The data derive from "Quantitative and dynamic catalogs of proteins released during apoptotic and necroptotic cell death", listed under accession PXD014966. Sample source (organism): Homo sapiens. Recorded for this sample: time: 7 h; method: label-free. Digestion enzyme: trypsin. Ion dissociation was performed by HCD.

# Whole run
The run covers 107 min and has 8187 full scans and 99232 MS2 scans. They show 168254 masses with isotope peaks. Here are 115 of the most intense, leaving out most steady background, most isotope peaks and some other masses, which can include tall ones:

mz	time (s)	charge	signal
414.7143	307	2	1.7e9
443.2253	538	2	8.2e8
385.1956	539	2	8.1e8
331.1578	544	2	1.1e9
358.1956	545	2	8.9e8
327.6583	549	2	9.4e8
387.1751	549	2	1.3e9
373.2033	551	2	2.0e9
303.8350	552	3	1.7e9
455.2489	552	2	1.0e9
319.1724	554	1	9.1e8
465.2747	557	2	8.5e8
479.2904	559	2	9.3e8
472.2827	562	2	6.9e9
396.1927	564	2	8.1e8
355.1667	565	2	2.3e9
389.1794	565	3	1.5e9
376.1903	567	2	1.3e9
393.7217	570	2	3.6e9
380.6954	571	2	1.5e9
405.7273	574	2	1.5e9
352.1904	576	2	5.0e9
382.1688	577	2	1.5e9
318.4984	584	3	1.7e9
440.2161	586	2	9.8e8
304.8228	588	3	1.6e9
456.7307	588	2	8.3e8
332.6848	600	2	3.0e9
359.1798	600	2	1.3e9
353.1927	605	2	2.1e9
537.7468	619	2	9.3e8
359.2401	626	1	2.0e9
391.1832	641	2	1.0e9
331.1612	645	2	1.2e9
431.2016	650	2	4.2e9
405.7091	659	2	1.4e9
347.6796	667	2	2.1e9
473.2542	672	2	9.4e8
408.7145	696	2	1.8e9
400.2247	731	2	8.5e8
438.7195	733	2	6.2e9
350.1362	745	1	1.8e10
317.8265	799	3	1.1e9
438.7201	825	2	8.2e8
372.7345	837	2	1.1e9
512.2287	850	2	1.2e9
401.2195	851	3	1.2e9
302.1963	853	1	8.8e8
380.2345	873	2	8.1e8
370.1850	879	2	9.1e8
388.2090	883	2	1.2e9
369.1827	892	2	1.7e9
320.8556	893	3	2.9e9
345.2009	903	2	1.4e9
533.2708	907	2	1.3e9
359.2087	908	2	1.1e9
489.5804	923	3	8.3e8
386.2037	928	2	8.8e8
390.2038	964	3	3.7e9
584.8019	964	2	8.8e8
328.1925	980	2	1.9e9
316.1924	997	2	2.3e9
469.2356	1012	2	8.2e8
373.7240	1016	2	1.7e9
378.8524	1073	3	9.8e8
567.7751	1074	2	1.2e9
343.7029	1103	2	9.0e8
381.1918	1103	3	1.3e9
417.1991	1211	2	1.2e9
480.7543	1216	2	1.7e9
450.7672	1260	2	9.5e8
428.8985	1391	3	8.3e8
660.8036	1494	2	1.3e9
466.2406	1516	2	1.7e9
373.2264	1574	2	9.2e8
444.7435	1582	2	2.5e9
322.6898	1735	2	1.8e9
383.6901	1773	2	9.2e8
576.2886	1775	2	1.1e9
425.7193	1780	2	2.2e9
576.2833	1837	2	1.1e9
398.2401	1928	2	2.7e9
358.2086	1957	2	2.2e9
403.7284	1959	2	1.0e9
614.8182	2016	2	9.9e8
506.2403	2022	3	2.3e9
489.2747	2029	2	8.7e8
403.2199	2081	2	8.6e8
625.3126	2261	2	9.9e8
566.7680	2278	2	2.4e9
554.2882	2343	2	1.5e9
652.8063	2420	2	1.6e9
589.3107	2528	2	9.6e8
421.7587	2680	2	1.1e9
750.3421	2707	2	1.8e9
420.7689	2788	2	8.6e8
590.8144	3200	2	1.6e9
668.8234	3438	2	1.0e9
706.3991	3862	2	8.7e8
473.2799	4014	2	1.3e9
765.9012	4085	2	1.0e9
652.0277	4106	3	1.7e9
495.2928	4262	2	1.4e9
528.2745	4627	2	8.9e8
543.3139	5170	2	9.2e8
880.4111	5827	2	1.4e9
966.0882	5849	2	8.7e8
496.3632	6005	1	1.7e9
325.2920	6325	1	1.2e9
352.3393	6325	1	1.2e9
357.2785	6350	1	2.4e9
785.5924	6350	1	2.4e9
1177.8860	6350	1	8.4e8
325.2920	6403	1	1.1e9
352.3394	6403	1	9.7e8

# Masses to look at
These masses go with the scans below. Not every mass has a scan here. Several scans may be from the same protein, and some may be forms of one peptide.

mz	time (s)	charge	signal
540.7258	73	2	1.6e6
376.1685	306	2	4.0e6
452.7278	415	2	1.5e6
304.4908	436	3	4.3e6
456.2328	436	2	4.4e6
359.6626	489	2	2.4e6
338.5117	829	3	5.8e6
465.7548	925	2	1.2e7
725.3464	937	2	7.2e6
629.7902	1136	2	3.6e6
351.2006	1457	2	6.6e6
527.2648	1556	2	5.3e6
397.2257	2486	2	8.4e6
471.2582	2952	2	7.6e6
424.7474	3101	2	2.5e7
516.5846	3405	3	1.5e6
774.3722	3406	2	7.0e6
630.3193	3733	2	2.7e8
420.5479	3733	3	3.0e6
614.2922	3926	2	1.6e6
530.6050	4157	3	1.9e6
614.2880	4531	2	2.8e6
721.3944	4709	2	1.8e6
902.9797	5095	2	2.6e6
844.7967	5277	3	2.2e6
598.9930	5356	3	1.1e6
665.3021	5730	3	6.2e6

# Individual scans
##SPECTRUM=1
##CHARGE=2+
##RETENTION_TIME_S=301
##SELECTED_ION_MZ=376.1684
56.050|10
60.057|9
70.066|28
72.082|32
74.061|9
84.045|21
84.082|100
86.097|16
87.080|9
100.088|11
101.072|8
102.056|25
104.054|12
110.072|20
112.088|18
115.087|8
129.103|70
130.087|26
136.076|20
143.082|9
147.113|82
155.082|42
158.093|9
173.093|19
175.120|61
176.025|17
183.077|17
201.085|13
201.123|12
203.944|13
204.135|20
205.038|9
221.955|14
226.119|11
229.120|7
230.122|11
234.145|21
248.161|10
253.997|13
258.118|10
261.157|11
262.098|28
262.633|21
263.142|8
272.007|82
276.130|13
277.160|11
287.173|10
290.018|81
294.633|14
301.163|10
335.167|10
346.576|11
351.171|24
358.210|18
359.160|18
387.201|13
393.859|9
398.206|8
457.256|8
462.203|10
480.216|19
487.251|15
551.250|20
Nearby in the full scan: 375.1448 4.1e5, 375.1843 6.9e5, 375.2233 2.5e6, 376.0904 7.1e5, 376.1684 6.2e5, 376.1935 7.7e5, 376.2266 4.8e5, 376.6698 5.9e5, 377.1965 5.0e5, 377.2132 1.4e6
Call: EAAEM(ox)GK
Posterior probability: 99%
Other possibilities: nothing close
Peak identities: 147.113 is y1+, 204.135 is y2+, 351.171 is y3+, 480.216 is y4+, 551.250 is y5+, 276.130 is y5++, 201.085 is b2+, 129.103 is y1-H2O+, 130.087 is y1-NH3+, 287.173 is y3-CH4SO+, 462.203 is y4-H2O+, 487.251 is y5-CH4SO+, 183.077 is b2-H2O+, 102.056 is a1+, 173.093 is a2+, 84.045 is Imm-E-H2O, 84.082 is Imm-K-NH3, 104.054 is Imm-M

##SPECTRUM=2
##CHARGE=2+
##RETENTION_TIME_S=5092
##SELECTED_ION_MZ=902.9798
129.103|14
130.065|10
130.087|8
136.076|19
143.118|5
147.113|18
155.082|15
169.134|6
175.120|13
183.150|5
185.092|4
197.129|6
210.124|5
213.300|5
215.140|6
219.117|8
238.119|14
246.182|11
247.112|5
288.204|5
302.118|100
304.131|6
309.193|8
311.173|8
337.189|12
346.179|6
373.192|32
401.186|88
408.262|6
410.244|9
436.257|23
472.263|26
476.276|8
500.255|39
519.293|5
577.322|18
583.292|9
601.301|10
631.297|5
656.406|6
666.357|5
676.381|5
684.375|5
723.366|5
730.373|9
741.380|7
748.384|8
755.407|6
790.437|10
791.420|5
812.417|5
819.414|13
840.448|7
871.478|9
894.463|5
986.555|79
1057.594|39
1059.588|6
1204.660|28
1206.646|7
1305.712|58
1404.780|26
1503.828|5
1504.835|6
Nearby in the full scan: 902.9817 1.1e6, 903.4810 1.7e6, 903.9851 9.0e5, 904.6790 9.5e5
Call: PGM(ox)VVTFAPVNVTTEVK
Posterior probability: 98%
Other possibilities: nothing close
Peak identities: 147.113 is y1+, 246.182 is y2+, 476.276 is y4+, 577.322 is y5+, 790.437 is y7+, 986.555 is y9+, 1057.594 is y10+, 1204.660 is y11+, 1305.712 is y12+, 1404.780 is y13+, 155.082 is b2+, 302.118 is b3+, 401.186 is b4+, 500.255 is b5+, 601.301 is b6+, 819.414 is b8+, 129.103 is y1-H2O+, 130.087 is y1-NH3+, 238.119 is b3-CH4SO+, 337.189 is b4-CH4SO+, 436.257 is b5-CH4SO+, 583.292 is b6-H2O+, 684.375 is b7-CH4SO+, 755.407 is b8-CH4SO+, 373.192 is a4+, 472.263 is a5+, 791.420 is a8+, 894.463 is p-NH3++, 169.134 is internal-PV-CO, 197.129 is internal-PV, 219.117 is internal-M(ox)V-CO, 247.112 is internal-M(ox)V, 304.131 is internal-GM(ox)V, 311.173 is internal-PVN, 346.179 is internal-M(ox)VV, 410.244 is internal-PVNV

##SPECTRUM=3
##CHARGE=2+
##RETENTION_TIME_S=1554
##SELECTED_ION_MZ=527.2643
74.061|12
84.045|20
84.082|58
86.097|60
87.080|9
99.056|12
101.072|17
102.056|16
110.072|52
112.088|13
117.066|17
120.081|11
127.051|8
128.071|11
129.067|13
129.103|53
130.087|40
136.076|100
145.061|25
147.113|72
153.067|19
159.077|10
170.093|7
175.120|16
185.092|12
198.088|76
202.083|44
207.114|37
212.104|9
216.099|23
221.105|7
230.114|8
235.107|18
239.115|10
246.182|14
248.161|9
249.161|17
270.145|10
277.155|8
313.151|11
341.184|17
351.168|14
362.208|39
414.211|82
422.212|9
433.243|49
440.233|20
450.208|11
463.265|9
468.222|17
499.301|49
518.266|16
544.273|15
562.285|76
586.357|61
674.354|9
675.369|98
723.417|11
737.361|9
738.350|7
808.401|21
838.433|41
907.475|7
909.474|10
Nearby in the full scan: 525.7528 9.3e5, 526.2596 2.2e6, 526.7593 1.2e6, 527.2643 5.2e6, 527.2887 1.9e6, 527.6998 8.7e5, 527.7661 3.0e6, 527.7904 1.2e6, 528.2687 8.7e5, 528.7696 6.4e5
Call: GSAYLEAGGTK
Posterior probability: 99%
Other possibilities: nothing close
Peak identities: 147.113 is y1+, 248.161 is y2+, 362.208 is y4+, 433.243 is y5+, 562.285 is y6+, 675.369 is y7+, 838.433 is y8+, 909.474 is y9+, 145.061 is b2+, 216.099 is b3+, 129.103 is y1-H2O+, 130.087 is y1-NH3+, 544.273 is y6-H2O+, 127.051 is b2-H2O+, 198.088 is b3-H2O+, 117.066 is a2+, 518.266 is p-H2O++, 101.072 is internal-AG-CO, 129.067 is internal-AG, 159.077 is internal-SA, 207.114 is internal-AY-CO, 235.107 is internal-AY, 249.161 is internal-YL-CO, 277.155 is internal-YL, 74.061 is Imm-T, 84.045 is Imm-E-H2O, 84.082 is Imm-K-NH3, 86.097 is Imm-L/I, 102.056 is Imm-E, 136.076 is Imm-Y

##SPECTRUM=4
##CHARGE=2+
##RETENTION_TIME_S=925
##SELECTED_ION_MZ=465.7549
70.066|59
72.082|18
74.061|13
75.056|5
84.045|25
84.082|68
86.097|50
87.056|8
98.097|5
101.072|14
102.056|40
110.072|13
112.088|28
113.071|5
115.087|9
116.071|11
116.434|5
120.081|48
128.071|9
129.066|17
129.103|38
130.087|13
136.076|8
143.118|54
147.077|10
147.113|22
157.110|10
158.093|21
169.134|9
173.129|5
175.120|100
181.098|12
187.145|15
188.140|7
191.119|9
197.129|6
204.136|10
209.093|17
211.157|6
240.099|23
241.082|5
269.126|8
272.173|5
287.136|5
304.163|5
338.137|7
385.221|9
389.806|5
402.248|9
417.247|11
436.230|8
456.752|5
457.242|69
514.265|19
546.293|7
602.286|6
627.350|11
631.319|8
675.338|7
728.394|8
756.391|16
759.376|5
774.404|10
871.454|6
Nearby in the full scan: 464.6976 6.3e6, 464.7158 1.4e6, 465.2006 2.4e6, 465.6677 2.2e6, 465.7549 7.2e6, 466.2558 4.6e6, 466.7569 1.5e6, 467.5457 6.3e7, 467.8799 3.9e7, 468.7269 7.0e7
Call: RVEELER
Posterior probability: 98%
Other possibilities: nothing close
Peak identities: 175.120 is y1+, 304.163 is y2+, 417.247 is y3+, 546.293 is y4+, 675.338 is y5+, 774.404 is y6+, 385.221 is b3+, 514.265 is b4+, 627.350 is b5+, 756.391 is b6+, 157.110 is y1-H2O+, 158.093 is y1-NH3+, 287.136 is y2-NH3+, 728.394 is a6+, 456.752 is p-H2O++, 457.242 is p-NH3++, 72.082 is Imm-V, 84.045 is Imm-E-H2O, 86.097 is Imm-L/I, 102.056 is Imm-E, 112.088 is Imm-R-NH3

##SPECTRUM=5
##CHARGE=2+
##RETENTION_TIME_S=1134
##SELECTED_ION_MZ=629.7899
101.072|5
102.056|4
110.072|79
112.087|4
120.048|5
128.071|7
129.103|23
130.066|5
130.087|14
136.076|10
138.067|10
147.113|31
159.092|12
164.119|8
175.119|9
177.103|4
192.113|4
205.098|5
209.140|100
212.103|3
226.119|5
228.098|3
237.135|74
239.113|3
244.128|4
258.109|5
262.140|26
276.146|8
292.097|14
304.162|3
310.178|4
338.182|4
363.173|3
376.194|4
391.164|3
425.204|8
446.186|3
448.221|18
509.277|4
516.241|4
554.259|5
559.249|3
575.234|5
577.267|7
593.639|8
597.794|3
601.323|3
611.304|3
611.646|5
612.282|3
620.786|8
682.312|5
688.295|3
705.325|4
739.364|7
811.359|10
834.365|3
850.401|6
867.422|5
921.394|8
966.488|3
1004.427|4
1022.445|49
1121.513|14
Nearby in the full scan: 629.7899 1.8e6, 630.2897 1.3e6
Call: HVTSEQEWDK
Posterior probability: 99%
Other possibilities: nothing close
Peak identities: 147.113 is y1+, 262.140 is y2+, 448.221 is y3+, 577.267 is y4+, 705.325 is y5+, 834.365 is y6+, 921.394 is y7+, 1022.445 is y8+, 1121.513 is y9+, 237.135 is b2+, 338.182 is b3+, 554.259 is b5+, 682.312 is b6+, 811.359 is b7+, 129.103 is y1-H2O+, 130.087 is y1-NH3+, 244.128 is y2-H2O+, 559.249 is y4-H2O+, 688.295 is y5-NH3+, 1004.427 is y8-H2O+, 209.140 is a2+, 620.786 is p-H2O++, 258.109 is internal-EQ, 446.186 is internal-TSEQ, 101.072 is Imm-Q, 102.056 is Imm-E, 110.072 is Imm-H, 159.092 is Imm-W
Probable second peptide in the scan: SGM(ox)VQTEAQYK/2 at m/z 629.29, with 292.097 is b3+, 310.178 is y2+, 391.164 is b4+, 509.277 is y4+, 739.364 is y6+, 867.422 is y7+, 966.488 is y8+

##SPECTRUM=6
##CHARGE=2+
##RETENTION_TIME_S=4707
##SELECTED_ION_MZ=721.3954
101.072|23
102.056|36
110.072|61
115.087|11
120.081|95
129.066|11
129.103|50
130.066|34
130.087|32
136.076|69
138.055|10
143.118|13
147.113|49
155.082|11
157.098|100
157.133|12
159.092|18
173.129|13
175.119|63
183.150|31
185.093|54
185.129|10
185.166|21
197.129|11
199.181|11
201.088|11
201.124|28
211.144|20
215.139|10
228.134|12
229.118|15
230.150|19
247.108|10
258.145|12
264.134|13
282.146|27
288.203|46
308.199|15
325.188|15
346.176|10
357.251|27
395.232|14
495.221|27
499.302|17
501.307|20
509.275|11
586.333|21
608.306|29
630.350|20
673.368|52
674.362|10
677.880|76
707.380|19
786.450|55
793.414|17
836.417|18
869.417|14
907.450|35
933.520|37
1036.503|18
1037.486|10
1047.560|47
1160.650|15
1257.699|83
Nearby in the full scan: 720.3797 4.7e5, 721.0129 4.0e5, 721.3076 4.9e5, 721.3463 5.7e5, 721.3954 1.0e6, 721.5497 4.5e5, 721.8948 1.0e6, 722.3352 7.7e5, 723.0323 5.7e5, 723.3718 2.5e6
Call: SPPLNFLSSPVQR
Posterior probability: 99%
Other possibilities: nothing close
Peak identities: 175.119 is y1+, 499.302 is y4+, 586.333 is y5+, 673.368 is y6+, 786.450 is y7+, 933.520 is y8+, 1047.560 is y9+, 1160.650 is y10+, 1257.699 is y11+, 677.880 is y12++, 185.093 is b2+, 282.146 is b3+, 395.232 is b4+, 509.275 is b5+, 264.134 is b3-H2O+, 157.098 is a2+, 173.129 is internal-LS-CO, 183.150 is internal-PL-CO, 197.129 is internal-PV, 201.124 is internal-LS, 211.144 is internal-PL, 228.134 is internal-LN, 308.199 is internal-PPL, 325.188 is internal-PLN, 101.072 is Imm-Q, 120.081 is Imm-F

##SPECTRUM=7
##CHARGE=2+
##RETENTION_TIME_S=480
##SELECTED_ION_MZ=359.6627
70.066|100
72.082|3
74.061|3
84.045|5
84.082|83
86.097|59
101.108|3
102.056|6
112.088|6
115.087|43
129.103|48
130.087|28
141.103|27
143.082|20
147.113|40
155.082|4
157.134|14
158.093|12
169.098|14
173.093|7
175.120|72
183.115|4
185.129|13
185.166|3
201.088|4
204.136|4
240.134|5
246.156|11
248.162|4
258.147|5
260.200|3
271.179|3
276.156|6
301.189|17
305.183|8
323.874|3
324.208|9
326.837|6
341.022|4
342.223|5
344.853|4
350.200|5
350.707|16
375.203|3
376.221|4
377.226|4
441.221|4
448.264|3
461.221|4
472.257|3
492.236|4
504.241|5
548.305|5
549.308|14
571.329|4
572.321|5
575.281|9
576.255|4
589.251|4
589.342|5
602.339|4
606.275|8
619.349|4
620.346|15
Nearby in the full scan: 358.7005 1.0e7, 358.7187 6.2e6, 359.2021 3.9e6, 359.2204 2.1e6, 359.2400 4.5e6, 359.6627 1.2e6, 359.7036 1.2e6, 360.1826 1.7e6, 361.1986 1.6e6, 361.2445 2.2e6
Call: AADC(cam)PGK
Posterior probability: 99%
Other possibilities: nothing close
Peak identities: 147.113 is y1+, 204.136 is y2+, 301.189 is y3+, 461.221 is y4+, 576.255 is y5+, 143.082 is b2+, 129.103 is y1-H2O+, 130.087 is y1-NH3+, 115.087 is a2+, 70.066 is Imm-P, 84.082 is Imm-K-NH3, 101.108 is Imm-K

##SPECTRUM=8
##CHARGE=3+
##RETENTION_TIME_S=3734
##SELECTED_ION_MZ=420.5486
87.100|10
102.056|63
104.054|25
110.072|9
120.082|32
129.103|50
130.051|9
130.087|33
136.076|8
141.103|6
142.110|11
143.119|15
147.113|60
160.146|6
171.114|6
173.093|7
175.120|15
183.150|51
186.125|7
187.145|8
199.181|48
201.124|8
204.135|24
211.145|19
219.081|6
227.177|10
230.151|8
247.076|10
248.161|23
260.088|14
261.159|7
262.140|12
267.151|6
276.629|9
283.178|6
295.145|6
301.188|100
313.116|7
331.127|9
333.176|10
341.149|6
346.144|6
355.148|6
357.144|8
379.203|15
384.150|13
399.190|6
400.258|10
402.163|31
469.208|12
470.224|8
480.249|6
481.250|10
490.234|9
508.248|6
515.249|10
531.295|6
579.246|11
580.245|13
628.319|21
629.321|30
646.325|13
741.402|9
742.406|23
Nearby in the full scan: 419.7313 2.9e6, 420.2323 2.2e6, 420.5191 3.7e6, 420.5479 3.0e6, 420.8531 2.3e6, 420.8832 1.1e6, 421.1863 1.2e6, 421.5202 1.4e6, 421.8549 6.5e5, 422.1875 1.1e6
Call: SGDAAIVDMVPGK
Posterior probability: 99%
Other possibilities: nothing close
Peak identities: 147.113 is y1+, 204.135 is y2+, 301.188 is y3+, 400.258 is y4+, 531.295 is y5+, 646.325 is y6+, 260.088 is b3+, 331.127 is b4+, 402.163 is b5+, 515.249 is b6+, 129.103 is y1-H2O+, 130.087 is y1-NH3+, 186.125 is y2-H2O+, 283.178 is y3-H2O+, 628.319 is y6-H2O+, 313.116 is b4-H2O+, 384.150 is b5-H2O+, 346.144 is internal-VDM, 104.054 is Imm-M

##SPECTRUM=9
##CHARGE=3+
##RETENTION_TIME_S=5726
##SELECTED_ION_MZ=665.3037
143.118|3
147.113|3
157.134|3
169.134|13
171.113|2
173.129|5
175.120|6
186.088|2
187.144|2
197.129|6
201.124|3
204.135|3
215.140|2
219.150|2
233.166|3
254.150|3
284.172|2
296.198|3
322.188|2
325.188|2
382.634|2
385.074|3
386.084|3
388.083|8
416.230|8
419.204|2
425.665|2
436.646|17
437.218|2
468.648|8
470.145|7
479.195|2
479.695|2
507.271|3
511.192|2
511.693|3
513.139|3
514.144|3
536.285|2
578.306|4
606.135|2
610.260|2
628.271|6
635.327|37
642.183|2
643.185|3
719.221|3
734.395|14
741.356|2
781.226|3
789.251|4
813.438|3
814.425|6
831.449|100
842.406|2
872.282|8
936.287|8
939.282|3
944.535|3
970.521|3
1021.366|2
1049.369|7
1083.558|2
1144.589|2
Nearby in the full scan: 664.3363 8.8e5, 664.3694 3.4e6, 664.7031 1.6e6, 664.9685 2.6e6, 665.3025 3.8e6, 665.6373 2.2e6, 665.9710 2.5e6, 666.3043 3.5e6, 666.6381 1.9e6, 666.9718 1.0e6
Call: none found

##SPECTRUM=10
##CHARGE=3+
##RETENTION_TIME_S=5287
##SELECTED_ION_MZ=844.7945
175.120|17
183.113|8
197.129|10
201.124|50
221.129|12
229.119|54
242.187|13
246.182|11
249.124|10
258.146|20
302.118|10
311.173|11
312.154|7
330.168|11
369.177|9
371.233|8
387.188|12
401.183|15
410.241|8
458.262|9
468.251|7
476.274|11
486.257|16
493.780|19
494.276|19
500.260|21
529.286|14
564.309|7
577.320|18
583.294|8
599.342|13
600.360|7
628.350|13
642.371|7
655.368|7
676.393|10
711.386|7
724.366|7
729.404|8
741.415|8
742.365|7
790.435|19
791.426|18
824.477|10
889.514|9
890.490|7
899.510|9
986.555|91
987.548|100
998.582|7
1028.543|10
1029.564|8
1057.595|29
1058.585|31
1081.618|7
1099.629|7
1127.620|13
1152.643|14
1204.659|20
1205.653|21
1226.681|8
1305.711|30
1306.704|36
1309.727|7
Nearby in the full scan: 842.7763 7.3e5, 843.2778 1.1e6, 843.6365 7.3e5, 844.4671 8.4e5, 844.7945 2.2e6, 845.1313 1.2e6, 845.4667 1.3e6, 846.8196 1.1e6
Compared with scan 2, the neutral mass is about 727.42 Da heavier. Recurring here: that scan's y2+, y4+ and y5+.
Call: VETGVLKPGM(ox)VVTFAPVN(deam)VTTEVK
Posterior probability: 65%
Other possibilities: VETGVLKPGM(ox)VVTFAPVNVTTEVK with an M+1 precursor - 15%; VETGVLKP(ox)GMVVTFAPVN(deam)VTTEVK - 5%
Peak identities (best match): 246.182 is y2+, 476.274 is y4+, 577.320 is y5+, 676.393 is y6+, 791.426 is y7+, 890.490 is y8+, 987.548 is y9+, 494.276 is y9++, 1058.585 is y10+, 1205.653 is y11+, 1306.704 is y12+, 1152.643 is y22++, 229.119 is b2+, 330.168 is b3+, 387.188 is b4+, 486.257 is b5+, 599.342 is b6+, 824.477 is b8+, 1028.543 is b10+, 1127.620 is b11+, 564.309 is b11++, 1226.681 is b12+, 458.262 is y4-H2O+, 312.154 is b3-H2O+, 369.177 is b4-H2O+, 468.251 is b5-H2O+, 1309.727 is b13-H2O+, 655.368 is b13-H2O++, 729.404 is b14-NH3++, 201.124 is a2+, 1099.629 is a11+, 197.129 is internal-PV, 221.129 is internal-TF-CO, 242.187 is internal-LK, 249.124 is internal-TF, 258.146 is internal-TGV, 302.118 is internal-PGM(ox), 371.233 is internal-TGVL, 500.260 is internal-PGM(ox)VV

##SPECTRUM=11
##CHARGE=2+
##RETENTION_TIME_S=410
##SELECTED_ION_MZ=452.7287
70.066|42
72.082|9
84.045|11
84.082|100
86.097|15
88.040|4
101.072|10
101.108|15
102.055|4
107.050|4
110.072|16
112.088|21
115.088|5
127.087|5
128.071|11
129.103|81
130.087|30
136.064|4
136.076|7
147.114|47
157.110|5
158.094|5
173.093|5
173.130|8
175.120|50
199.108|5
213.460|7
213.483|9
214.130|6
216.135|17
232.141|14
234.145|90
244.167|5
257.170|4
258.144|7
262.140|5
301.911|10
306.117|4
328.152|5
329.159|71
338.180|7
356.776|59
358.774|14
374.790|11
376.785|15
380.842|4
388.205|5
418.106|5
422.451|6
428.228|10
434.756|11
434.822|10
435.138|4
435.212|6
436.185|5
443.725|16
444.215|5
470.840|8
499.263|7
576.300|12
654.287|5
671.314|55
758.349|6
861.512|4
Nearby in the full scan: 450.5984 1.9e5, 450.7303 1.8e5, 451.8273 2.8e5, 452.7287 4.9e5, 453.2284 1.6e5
Call: RGN(deam)VAGDSK
Posterior probability: 99%
Other possibilities: nothing close
Peak identities: 147.114 is y1+, 234.145 is y2+, 576.300 is y6+, 214.130 is b2+, 329.159 is b3+, 428.228 is b4+, 499.263 is b5+, 671.314 is b7+, 758.349 is b8+, 129.103 is y1-H2O+, 130.087 is y1-NH3+, 216.135 is y2-H2O+, 654.287 is b7-NH3+, 443.725 is p-H2O++, 444.215 is p-NH3++, 72.082 is Imm-V, 84.082 is Imm-K-NH3, 88.040 is Imm-D, 101.108 is Imm-K, 112.088 is Imm-R-NH3

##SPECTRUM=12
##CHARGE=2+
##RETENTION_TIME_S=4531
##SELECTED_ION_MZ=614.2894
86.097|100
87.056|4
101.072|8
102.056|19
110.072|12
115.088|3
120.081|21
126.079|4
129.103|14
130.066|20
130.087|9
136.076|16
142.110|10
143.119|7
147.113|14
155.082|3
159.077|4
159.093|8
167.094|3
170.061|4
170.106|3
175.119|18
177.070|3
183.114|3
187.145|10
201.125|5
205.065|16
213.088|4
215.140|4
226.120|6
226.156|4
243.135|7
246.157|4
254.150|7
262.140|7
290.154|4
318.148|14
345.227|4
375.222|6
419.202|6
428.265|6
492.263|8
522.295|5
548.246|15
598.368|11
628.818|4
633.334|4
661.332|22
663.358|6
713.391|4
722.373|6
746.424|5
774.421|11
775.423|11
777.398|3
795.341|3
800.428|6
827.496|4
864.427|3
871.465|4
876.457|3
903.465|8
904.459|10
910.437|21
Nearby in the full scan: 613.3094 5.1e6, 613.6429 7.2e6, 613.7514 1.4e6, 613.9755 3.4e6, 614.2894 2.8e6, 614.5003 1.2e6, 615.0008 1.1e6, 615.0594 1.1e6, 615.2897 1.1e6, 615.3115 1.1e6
Call: M(ox)GIGMAEFLDK
Posterior probability: 99%
Other possibilities: nothing close
Peak identities: 147.113 is y1+, 262.140 is y2+, 375.222 is y3+, 522.295 is y4+, 722.373 is y6+, 910.437 is y8+, 205.065 is b2+, 318.148 is b3+, 129.103 is y1-H2O+, 130.087 is y1-NH3+, 254.150 is b3-CH4SO+, 177.070 is a2+, 290.154 is a3+, 86.097 is Imm-L/I, 102.056 is Imm-E, 120.081 is Imm-F
Probable second peptide in the scan: RFDEILEASDGIM(ox)VAR/3 at m/z 613.31, with 175.119 is y1+, 246.157 is y2+, 345.227 is y3+, 419.202 is b3+, 492.263 is y4+, 548.246 is b4+, 661.332 is b5+, 774.421 is b6+, 777.398 is y7+, 864.427 is y8+, 903.465 is b7+

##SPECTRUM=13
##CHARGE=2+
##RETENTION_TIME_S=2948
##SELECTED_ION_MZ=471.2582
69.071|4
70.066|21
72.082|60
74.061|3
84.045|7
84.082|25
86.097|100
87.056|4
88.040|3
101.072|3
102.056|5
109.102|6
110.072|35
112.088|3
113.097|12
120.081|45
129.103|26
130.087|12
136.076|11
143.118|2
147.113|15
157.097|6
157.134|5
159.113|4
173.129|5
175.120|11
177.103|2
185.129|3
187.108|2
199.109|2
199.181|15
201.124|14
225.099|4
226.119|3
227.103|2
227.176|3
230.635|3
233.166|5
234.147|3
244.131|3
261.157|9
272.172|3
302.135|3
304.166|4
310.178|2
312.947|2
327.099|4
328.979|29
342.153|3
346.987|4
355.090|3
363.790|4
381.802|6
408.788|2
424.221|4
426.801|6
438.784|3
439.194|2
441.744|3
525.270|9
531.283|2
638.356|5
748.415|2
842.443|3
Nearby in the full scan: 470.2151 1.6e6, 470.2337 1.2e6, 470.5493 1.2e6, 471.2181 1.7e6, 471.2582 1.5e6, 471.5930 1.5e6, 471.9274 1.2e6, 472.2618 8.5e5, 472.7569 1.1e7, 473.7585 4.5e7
Call: VGFITYNK
Posterior probability: 99%
Other possibilities: nothing close
Peak identities: 147.113 is y1+, 261.157 is y2+, 424.221 is y3+, 525.270 is y4+, 638.356 is y5+, 842.443 is y7+, 157.097 is b2+, 304.166 is b3+, 130.087 is y1-NH3+, 244.131 is y2-NH3+, 129.103 is a2+, 72.082 is Imm-V, 74.061 is Imm-T, 84.082 is Imm-K-NH3, 86.097 is Imm-L/I, 87.056 is Imm-N, 120.081 is Imm-F, 136.076 is Imm-Y

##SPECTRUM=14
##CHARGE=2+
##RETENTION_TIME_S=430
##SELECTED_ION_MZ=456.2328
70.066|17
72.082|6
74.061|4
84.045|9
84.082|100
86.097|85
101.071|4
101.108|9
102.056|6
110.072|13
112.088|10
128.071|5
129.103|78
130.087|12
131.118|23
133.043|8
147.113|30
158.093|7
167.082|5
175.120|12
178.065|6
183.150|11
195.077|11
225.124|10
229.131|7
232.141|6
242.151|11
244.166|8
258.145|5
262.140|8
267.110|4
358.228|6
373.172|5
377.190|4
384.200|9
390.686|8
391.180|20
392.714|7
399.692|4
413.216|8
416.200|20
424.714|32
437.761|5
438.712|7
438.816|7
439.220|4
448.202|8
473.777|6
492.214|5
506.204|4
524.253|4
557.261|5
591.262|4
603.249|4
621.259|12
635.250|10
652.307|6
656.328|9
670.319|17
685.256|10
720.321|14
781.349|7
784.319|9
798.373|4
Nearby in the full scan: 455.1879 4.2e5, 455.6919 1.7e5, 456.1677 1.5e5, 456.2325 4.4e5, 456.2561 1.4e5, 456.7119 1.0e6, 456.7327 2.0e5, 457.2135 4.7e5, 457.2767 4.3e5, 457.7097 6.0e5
Call: LQEQHEK
Posterior probability: 95%
Other possibilities: nothing close
Peak identities: 147.113 is y1+, 413.216 is y3+, 670.319 is y5+, 798.373 is y6+, 399.692 is y6++, 242.151 is b2+, 129.103 is y1-H2O+, 130.087 is y1-NH3+, 258.145 is y2-H2O+, 524.253 is y4-NH3+, 652.307 is y5-H2O+, 781.349 is y6-NH3+, 390.686 is y6-H2O++, 391.180 is y6-NH3++, 225.124 is b2-NH3+, 84.045 is Imm-E-H2O, 84.082 is Imm-K-NH3, 86.097 is Imm-L/I, 101.071 is Imm-Q, 101.108 is Imm-K, 102.056 is Imm-E, 110.072 is Imm-H

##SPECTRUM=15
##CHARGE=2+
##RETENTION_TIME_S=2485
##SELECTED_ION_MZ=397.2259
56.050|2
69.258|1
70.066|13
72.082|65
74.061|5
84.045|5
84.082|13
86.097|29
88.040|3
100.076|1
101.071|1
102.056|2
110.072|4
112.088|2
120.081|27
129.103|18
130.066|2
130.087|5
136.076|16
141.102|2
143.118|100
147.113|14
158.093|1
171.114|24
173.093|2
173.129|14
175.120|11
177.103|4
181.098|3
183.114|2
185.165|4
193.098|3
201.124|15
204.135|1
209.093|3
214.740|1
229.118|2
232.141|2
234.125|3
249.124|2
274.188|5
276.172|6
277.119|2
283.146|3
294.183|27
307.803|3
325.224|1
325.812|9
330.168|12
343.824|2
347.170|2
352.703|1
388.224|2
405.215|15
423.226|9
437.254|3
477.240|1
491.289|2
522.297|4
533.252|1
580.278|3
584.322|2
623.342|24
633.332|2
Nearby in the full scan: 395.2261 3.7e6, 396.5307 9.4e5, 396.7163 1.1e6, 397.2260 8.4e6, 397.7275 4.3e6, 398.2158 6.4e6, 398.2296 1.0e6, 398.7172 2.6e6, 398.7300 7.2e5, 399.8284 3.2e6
Call: AVTVEFK
Posterior probability: 99%
Other possibilities: nothing close
Peak identities: 147.113 is y1+, 294.183 is y2+, 423.226 is y3+, 522.297 is y4+, 623.342 is y5+, 171.114 is b2+, 129.103 is y1-H2O+, 130.087 is y1-NH3+, 276.172 is y2-H2O+, 405.215 is y3-H2O+, 352.703 is y6-H2O++, 143.118 is a2+, 388.224 is p-H2O++, 173.129 is internal-VT-CO, 183.114 is internal-VT-H2O, 201.124 is internal-VT, 229.118 is internal-VE, 249.124 is internal-EF-CO, 277.119 is internal-EF, 330.168 is internal-TVE, 477.240 is internal-TVEF, 72.082 is Imm-V, 74.061 is Imm-T, 84.045 is Imm-E-H2O, 84.082 is Imm-K-NH3, 102.056 is Imm-E, 120.081 is Imm-F

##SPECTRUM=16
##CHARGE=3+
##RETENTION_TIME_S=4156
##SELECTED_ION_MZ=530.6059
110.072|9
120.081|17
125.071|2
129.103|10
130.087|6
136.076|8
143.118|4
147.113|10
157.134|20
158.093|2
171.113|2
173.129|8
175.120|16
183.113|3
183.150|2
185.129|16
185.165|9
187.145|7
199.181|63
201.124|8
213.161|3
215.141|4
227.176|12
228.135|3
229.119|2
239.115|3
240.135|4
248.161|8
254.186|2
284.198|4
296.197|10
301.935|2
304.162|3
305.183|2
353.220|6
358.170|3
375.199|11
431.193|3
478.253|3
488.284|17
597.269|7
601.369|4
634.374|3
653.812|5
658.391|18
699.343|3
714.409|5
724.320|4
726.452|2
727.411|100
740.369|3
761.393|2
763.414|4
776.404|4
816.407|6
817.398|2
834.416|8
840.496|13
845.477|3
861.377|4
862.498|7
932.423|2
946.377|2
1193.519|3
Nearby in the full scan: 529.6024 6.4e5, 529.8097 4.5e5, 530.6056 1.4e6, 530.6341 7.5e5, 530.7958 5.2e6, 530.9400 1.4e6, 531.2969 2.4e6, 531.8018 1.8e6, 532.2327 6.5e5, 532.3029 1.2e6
Call: ALVLGGFAHMDTETK
Posterior probability: 99%
Other possibilities: nothing close
Peak identities: 147.113 is y1+, 248.161 is y2+, 478.253 is y4+, 724.320 is y6+, 861.377 is y7+, 431.193 is y7++, 932.423 is y8+, 1193.519 is y11+, 597.269 is y11++, 653.812 is y12++, 185.129 is b2+, 284.198 is b3+, 658.391 is b7+, 129.103 is y1-H2O+, 130.087 is y1-NH3+, 157.134 is a2+, 228.135 is internal-LGG, 110.072 is Imm-H, 120.081 is Imm-F

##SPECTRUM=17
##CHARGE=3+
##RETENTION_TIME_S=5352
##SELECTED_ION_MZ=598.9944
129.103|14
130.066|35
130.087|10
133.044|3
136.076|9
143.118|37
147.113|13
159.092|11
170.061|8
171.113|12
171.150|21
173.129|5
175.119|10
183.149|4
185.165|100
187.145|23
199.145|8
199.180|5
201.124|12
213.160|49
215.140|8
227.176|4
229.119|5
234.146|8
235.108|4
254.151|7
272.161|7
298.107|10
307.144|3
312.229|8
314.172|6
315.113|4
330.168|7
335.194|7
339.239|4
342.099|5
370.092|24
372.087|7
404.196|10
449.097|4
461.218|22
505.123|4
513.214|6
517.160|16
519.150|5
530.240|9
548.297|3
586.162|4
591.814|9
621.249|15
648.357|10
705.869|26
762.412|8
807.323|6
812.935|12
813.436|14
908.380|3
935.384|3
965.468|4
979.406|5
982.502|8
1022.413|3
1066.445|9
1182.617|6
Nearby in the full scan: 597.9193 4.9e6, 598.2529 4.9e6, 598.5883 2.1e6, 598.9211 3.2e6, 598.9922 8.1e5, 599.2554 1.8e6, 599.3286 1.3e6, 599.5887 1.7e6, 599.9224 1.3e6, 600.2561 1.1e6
Call: GITIDISLWK(cam)FETSK
Posterior probability: 60%
Other possibilities: GITIDISLWKFE(cam)TSK - 10%
The doubt is over which residue is modified.
Peak identities (best match): 147.113 is y1+, 234.146 is y2+, 335.194 is y3+, 982.502 is y7+, 548.297 is y8++, 1182.617 is y9+, 591.814 is y9++, 648.357 is y10++, 705.869 is y11++, 762.412 is y12++, 812.935 is y13++, 171.113 is b2+, 272.161 is b3+, 129.103 is y1-H2O+, 130.087 is y1-NH3+, 965.468 is y7-NH3+, 254.151 is b3-H2O+, 143.118 is a2+, 330.168 is internal-TID, 813.436 is y13++ isotope

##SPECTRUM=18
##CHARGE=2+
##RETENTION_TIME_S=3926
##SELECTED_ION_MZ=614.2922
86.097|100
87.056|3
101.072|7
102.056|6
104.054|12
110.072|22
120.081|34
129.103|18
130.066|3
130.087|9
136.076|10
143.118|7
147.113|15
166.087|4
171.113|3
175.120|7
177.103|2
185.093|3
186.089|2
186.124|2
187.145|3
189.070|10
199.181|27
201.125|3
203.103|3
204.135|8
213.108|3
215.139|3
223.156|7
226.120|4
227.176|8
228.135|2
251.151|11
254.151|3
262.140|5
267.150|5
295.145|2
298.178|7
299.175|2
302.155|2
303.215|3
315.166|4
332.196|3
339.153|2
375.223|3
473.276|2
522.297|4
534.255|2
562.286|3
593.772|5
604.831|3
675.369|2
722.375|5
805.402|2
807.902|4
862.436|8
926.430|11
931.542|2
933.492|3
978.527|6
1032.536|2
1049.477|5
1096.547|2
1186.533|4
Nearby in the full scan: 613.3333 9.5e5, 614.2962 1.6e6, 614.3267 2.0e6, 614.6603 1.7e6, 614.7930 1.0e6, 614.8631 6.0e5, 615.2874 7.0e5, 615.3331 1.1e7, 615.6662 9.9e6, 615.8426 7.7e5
Same precursor as scan 12, but 10 min earlier. A modification may sit on another residue here, which would move the fragments between the two sites. Recurring here: scan 12's y1+, y2+, y3+, y4+ and y6+.
Call: MGIGM(ox)AEFLDK
Posterior probability: 99%
Other possibilities: nothing close
Peak identities: 147.113 is y1+, 262.140 is y2+, 375.223 is y3+, 522.297 is y4+, 722.375 is y6+, 926.430 is y8+, 1096.547 is y10+, 189.070 is b2+, 302.155 is b3+, 129.103 is y1-H2O+, 130.087 is y1-NH3+, 862.436 is y8-CH4SO+, 1032.536 is y10-CH4SO+, 143.118 is internal-GI-CO, 171.113 is internal-GI, 228.135 is internal-GIG, 86.097 is Imm-L/I, 102.056 is Imm-E, 104.054 is Imm-M, 120.081 is Imm-F

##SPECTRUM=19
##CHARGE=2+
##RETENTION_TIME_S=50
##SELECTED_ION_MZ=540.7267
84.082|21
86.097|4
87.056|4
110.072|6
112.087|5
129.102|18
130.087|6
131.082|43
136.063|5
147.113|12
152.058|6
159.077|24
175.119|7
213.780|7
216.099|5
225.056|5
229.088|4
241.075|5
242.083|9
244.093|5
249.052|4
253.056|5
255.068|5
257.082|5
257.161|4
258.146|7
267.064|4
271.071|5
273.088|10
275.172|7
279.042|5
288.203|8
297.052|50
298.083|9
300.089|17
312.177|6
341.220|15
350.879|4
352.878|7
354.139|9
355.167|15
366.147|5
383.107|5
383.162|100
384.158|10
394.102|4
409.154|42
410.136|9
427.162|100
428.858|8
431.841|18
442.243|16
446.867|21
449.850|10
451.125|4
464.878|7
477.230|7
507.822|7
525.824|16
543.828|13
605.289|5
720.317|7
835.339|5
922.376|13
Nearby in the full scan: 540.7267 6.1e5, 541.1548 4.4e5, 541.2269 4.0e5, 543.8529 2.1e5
Call: SASDDQSDQK
Posterior probability: 99%
Other possibilities: nothing close
Peak identities: 147.113 is y1+, 275.172 is y2+, 477.230 is y4+, 605.289 is y5+, 720.317 is y6+, 835.339 is y7+, 922.376 is y8+, 159.077 is b2+, 129.102 is y1-H2O+, 130.087 is y1-NH3+, 257.161 is y2-H2O+, 258.146 is y2-NH3+, 131.082 is a2+, 84.082 is Imm-K-NH3

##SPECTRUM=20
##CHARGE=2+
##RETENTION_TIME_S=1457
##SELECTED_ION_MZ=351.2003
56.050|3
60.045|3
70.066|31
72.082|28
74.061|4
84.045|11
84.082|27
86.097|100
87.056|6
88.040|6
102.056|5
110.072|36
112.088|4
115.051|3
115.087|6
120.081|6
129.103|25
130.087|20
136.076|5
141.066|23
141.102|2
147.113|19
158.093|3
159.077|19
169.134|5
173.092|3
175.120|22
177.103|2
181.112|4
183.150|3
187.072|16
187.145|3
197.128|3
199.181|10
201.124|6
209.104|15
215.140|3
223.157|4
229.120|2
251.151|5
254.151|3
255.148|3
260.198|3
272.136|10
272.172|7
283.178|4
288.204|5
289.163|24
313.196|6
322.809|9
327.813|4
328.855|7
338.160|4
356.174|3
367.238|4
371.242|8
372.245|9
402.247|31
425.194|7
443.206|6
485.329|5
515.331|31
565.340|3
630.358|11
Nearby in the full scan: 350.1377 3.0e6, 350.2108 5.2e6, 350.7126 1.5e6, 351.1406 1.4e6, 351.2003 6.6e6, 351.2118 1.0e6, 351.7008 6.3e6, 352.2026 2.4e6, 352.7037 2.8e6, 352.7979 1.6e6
Call: EGLLGGR
Posterior probability: 85%
Other possibilities: nothing close
Peak identities: 175.120 is y1+, 289.163 is y3+, 402.247 is y4+, 515.331 is y5+, 187.072 is b2+, 158.093 is y1-NH3+, 272.136 is y3-NH3+, 102.056 is a1+, 159.077 is a2+, 84.045 is Imm-E-H2O, 86.097 is Imm-L/I, 112.088 is Imm-R-NH3

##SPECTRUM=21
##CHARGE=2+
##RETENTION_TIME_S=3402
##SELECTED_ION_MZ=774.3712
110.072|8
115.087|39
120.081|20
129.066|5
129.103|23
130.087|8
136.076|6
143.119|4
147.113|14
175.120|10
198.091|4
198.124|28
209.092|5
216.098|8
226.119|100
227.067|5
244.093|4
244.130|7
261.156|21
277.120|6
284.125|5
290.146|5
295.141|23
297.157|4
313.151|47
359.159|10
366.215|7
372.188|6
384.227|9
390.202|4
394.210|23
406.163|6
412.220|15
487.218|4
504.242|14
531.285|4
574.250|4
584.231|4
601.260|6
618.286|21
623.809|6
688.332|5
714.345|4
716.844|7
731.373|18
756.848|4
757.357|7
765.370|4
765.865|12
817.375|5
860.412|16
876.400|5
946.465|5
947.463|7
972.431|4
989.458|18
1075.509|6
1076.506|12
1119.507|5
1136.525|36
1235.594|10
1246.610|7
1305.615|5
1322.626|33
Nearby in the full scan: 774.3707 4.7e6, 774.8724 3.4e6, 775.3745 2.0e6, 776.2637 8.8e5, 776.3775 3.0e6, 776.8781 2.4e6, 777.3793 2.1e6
Call: PQSVFEELNNENK
Posterior probability: 99%
Other possibilities: nothing close
Peak identities: 147.113 is y1+, 261.156 is y2+, 390.202 is y3+, 504.242 is y4+, 618.286 is y5+, 731.373 is y6+, 860.412 is y7+, 989.458 is y8+, 1136.525 is y9+, 1235.594 is y10+, 1322.626 is y11+, 226.119 is b2+, 313.151 is b3+, 412.220 is b4+, 688.332 is b6+, 817.375 is b7+, 129.103 is y1-H2O+, 130.087 is y1-NH3+, 244.130 is y2-NH3+, 372.188 is y3-H2O+, 487.218 is y4-NH3+, 601.260 is y5-NH3+, 714.345 is y6-NH3+, 972.431 is y8-NH3+, 1119.507 is y9-NH3+, 716.844 is y12-H2O++, 209.092 is b2-NH3+, 295.141 is b3-H2O+, 394.210 is b4-H2O+, 198.124 is a2+, 384.227 is a4+, 765.370 is p-H2O++, 765.865 is p-NH3++, 216.098 is internal-QS, 244.093 is internal-NE, 277.120 is internal-FE, 406.163 is internal-FEE, 120.081 is Imm-F

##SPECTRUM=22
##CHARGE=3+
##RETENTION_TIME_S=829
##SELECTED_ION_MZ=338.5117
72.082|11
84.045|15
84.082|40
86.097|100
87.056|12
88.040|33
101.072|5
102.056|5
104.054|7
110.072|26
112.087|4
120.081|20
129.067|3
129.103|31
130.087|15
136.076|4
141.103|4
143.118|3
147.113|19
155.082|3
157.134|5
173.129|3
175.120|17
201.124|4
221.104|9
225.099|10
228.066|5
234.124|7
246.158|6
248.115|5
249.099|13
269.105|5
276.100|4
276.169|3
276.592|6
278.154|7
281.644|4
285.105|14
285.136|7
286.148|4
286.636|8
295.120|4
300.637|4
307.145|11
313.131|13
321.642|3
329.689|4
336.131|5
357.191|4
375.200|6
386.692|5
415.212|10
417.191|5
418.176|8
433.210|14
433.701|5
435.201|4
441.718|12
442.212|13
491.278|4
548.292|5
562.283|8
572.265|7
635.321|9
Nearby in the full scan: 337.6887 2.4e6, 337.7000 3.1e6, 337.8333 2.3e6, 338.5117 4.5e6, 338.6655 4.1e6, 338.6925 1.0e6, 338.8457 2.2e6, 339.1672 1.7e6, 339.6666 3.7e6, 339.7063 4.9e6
Call: LQHSLQC(cam)K
Posterior probability: 99%
Other possibilities: nothing close
Peak identities: 147.113 is y1+, 307.145 is y2+, 435.201 is y3+, 548.292 is y4+, 635.321 is y5+, 386.692 is y6++, 129.103 is y1-H2O+, 130.087 is y1-NH3+, 417.191 is y3-H2O+, 418.176 is y3-NH3+, 441.718 is y7-H2O++, 442.212 is y7-NH3++, 84.045 is Imm-Q-NH3, 84.082 is Imm-K-NH3, 86.097 is Imm-L/I, 101.072 is Imm-Q, 110.072 is Imm-H

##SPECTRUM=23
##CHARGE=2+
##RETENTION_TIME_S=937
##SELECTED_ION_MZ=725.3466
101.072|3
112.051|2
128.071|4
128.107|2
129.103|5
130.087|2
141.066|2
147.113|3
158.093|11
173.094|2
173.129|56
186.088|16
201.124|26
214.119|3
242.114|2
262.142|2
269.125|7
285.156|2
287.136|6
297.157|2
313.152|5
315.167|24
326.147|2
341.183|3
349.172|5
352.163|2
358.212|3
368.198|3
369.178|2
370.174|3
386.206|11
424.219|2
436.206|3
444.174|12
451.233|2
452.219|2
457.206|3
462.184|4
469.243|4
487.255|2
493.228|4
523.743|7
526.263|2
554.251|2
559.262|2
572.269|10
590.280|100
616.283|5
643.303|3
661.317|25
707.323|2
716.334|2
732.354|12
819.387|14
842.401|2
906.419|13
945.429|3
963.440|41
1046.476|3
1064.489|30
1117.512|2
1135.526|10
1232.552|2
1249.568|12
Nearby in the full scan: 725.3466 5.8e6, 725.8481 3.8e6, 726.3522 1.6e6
Call: TVNATGSSAAPGSSDK
Posterior probability: 99%
Other possibilities: nothing close
Peak identities: 147.113 is y1+, 262.142 is y2+, 349.172 is y3+, 436.206 is y4+, 493.228 is y5+, 590.280 is y6+, 661.317 is y7+, 732.354 is y8+, 819.387 is y9+, 906.419 is y10+, 963.440 is y11+, 1064.489 is y12+, 1135.526 is y13+, 1249.568 is y14+, 201.124 is b2+, 315.167 is b3+, 386.206 is b4+, 487.255 is b5+, 129.103 is y1-H2O+, 130.087 is y1-NH3+, 572.269 is y6-H2O+, 643.303 is y7-H2O+, 945.429 is y11-H2O+, 1046.476 is y12-H2O+, 523.743 is y12-H2O++, 1117.512 is y13-H2O+, 559.262 is y13-H2O++, 1232.552 is y14-NH3+, 616.283 is y14-H2O++, 297.157 is b3-H2O+, 368.198 is b4-H2O+, 369.178 is b4-NH3+, 469.243 is b5-H2O+, 526.263 is b6-H2O+, 842.401 is b10-H2O+, 173.129 is a2+, 358.212 is a4+, 716.334 is p-H2O++, 158.093 is internal-NA-CO, 173.094 is internal-AT, 186.088 is internal-NA, 214.119 is internal-VN, 242.114 is internal-PGS, 269.125 is internal-NAT-H2O, 285.156 is internal-VNA, 287.136 is internal-NAT, 313.152 is internal-APGS, 444.174 is internal-PGSSD

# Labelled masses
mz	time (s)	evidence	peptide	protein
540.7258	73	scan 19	SASDDQSDQK	P4HA1
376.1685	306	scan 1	EAAEM(ox)GK	EEF1A1 (or a close relative)
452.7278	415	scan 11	RGN(deam)VAGDSK	EEF1A1 (or a close relative)
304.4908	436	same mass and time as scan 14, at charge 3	LQEQHEK	GOLGA8N (or a close relative)
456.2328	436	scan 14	LQEQHEK	GOLGA8N (or a close relative)
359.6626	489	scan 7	AADC(cam)PGK	SEC24D
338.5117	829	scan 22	LQHSLQC(cam)K	GOLGA8N (or a close relative)
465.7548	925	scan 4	RVEELER	GOLGA8N (or a close relative)
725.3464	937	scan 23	TVNATGSSAAPGSSDK	ZC3H4
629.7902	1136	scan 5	HVTSEQEWDK	FDFT1
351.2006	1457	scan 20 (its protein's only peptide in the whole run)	EGLLGGR	NR0B1 (rests on one peptide)
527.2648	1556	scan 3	GSAYLEAGGTK	EXOSC6
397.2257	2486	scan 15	AVTVEFK	SEC24D
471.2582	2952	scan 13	VGFITYNK	SEC24D
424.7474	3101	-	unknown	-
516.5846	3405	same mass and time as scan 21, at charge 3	PQSVFEELNNENK	GOLGA8N (or a close relative)
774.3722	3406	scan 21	PQSVFEELNNENK	GOLGA8N (or a close relative)
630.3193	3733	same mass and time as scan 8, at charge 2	SGDAAIVDMVPGK	EEF1A1 (or a close relative)
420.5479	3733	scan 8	SGDAAIVDMVPGK	EEF1A1 (or a close relative)
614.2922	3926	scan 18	MGIGM(ox)AEFLDK	FDFT1
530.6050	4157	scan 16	ALVLGGFAHMDTETK	XPO4
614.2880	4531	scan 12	M(ox)GIGMAEFLDK	FDFT1
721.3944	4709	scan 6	SPPLNFLSSPVQR	XPO4
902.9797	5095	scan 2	PGM(ox)VVTFAPVNVTTEVK	EEF1A1 (or a close relative)
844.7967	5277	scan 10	VETGVLKPGM(ox)VVTFAPVN(deam)VTTEVK (modification uncertain)	EEF1A1 (or a close relative)
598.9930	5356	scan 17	GITIDISLWK(cam)FETSK (uncertain)	EEF1A1 (or a close relative), if the peptide is right
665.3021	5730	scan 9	unknown	-

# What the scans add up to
- Scans 1, 2, 8, 10 and 11: 5 peptides of Elongation factor 1-alpha 1 (EEF1A1, P68104). These scans cover residues 45-51, 267-290, 322-330 and 396-408 of its 462 residues. Each could also come from a close relative. Scan 17 may belong here too.
- Scans 4, 14, 21 and 22: 4 peptides of Golgin subfamily A member 8N (GOLGA8N, F8WBI6). These scans cover residues 170-177, 276-282, 357-363 and 370-382 of its 632 residues. Each could also come from a close relative.
- Scans 5, 12 and 18: 2 peptides of Squalene synthase (FDFT1, P37268). These scans cover residues 150-170 of its 417 residues.
- Scans 6 and 16: 2 peptides of Exportin-4 (XPO4, Q9C0E2). These scans cover residues 737-749 and 754-768 of its 1151 residues.
- Scans 7, 13 and 15: 3 peptides of Protein transport protein Sec24D (SEC24D, O94855). These scans cover residues 485-492, 570-576 and 726-732 of its 1032 residues.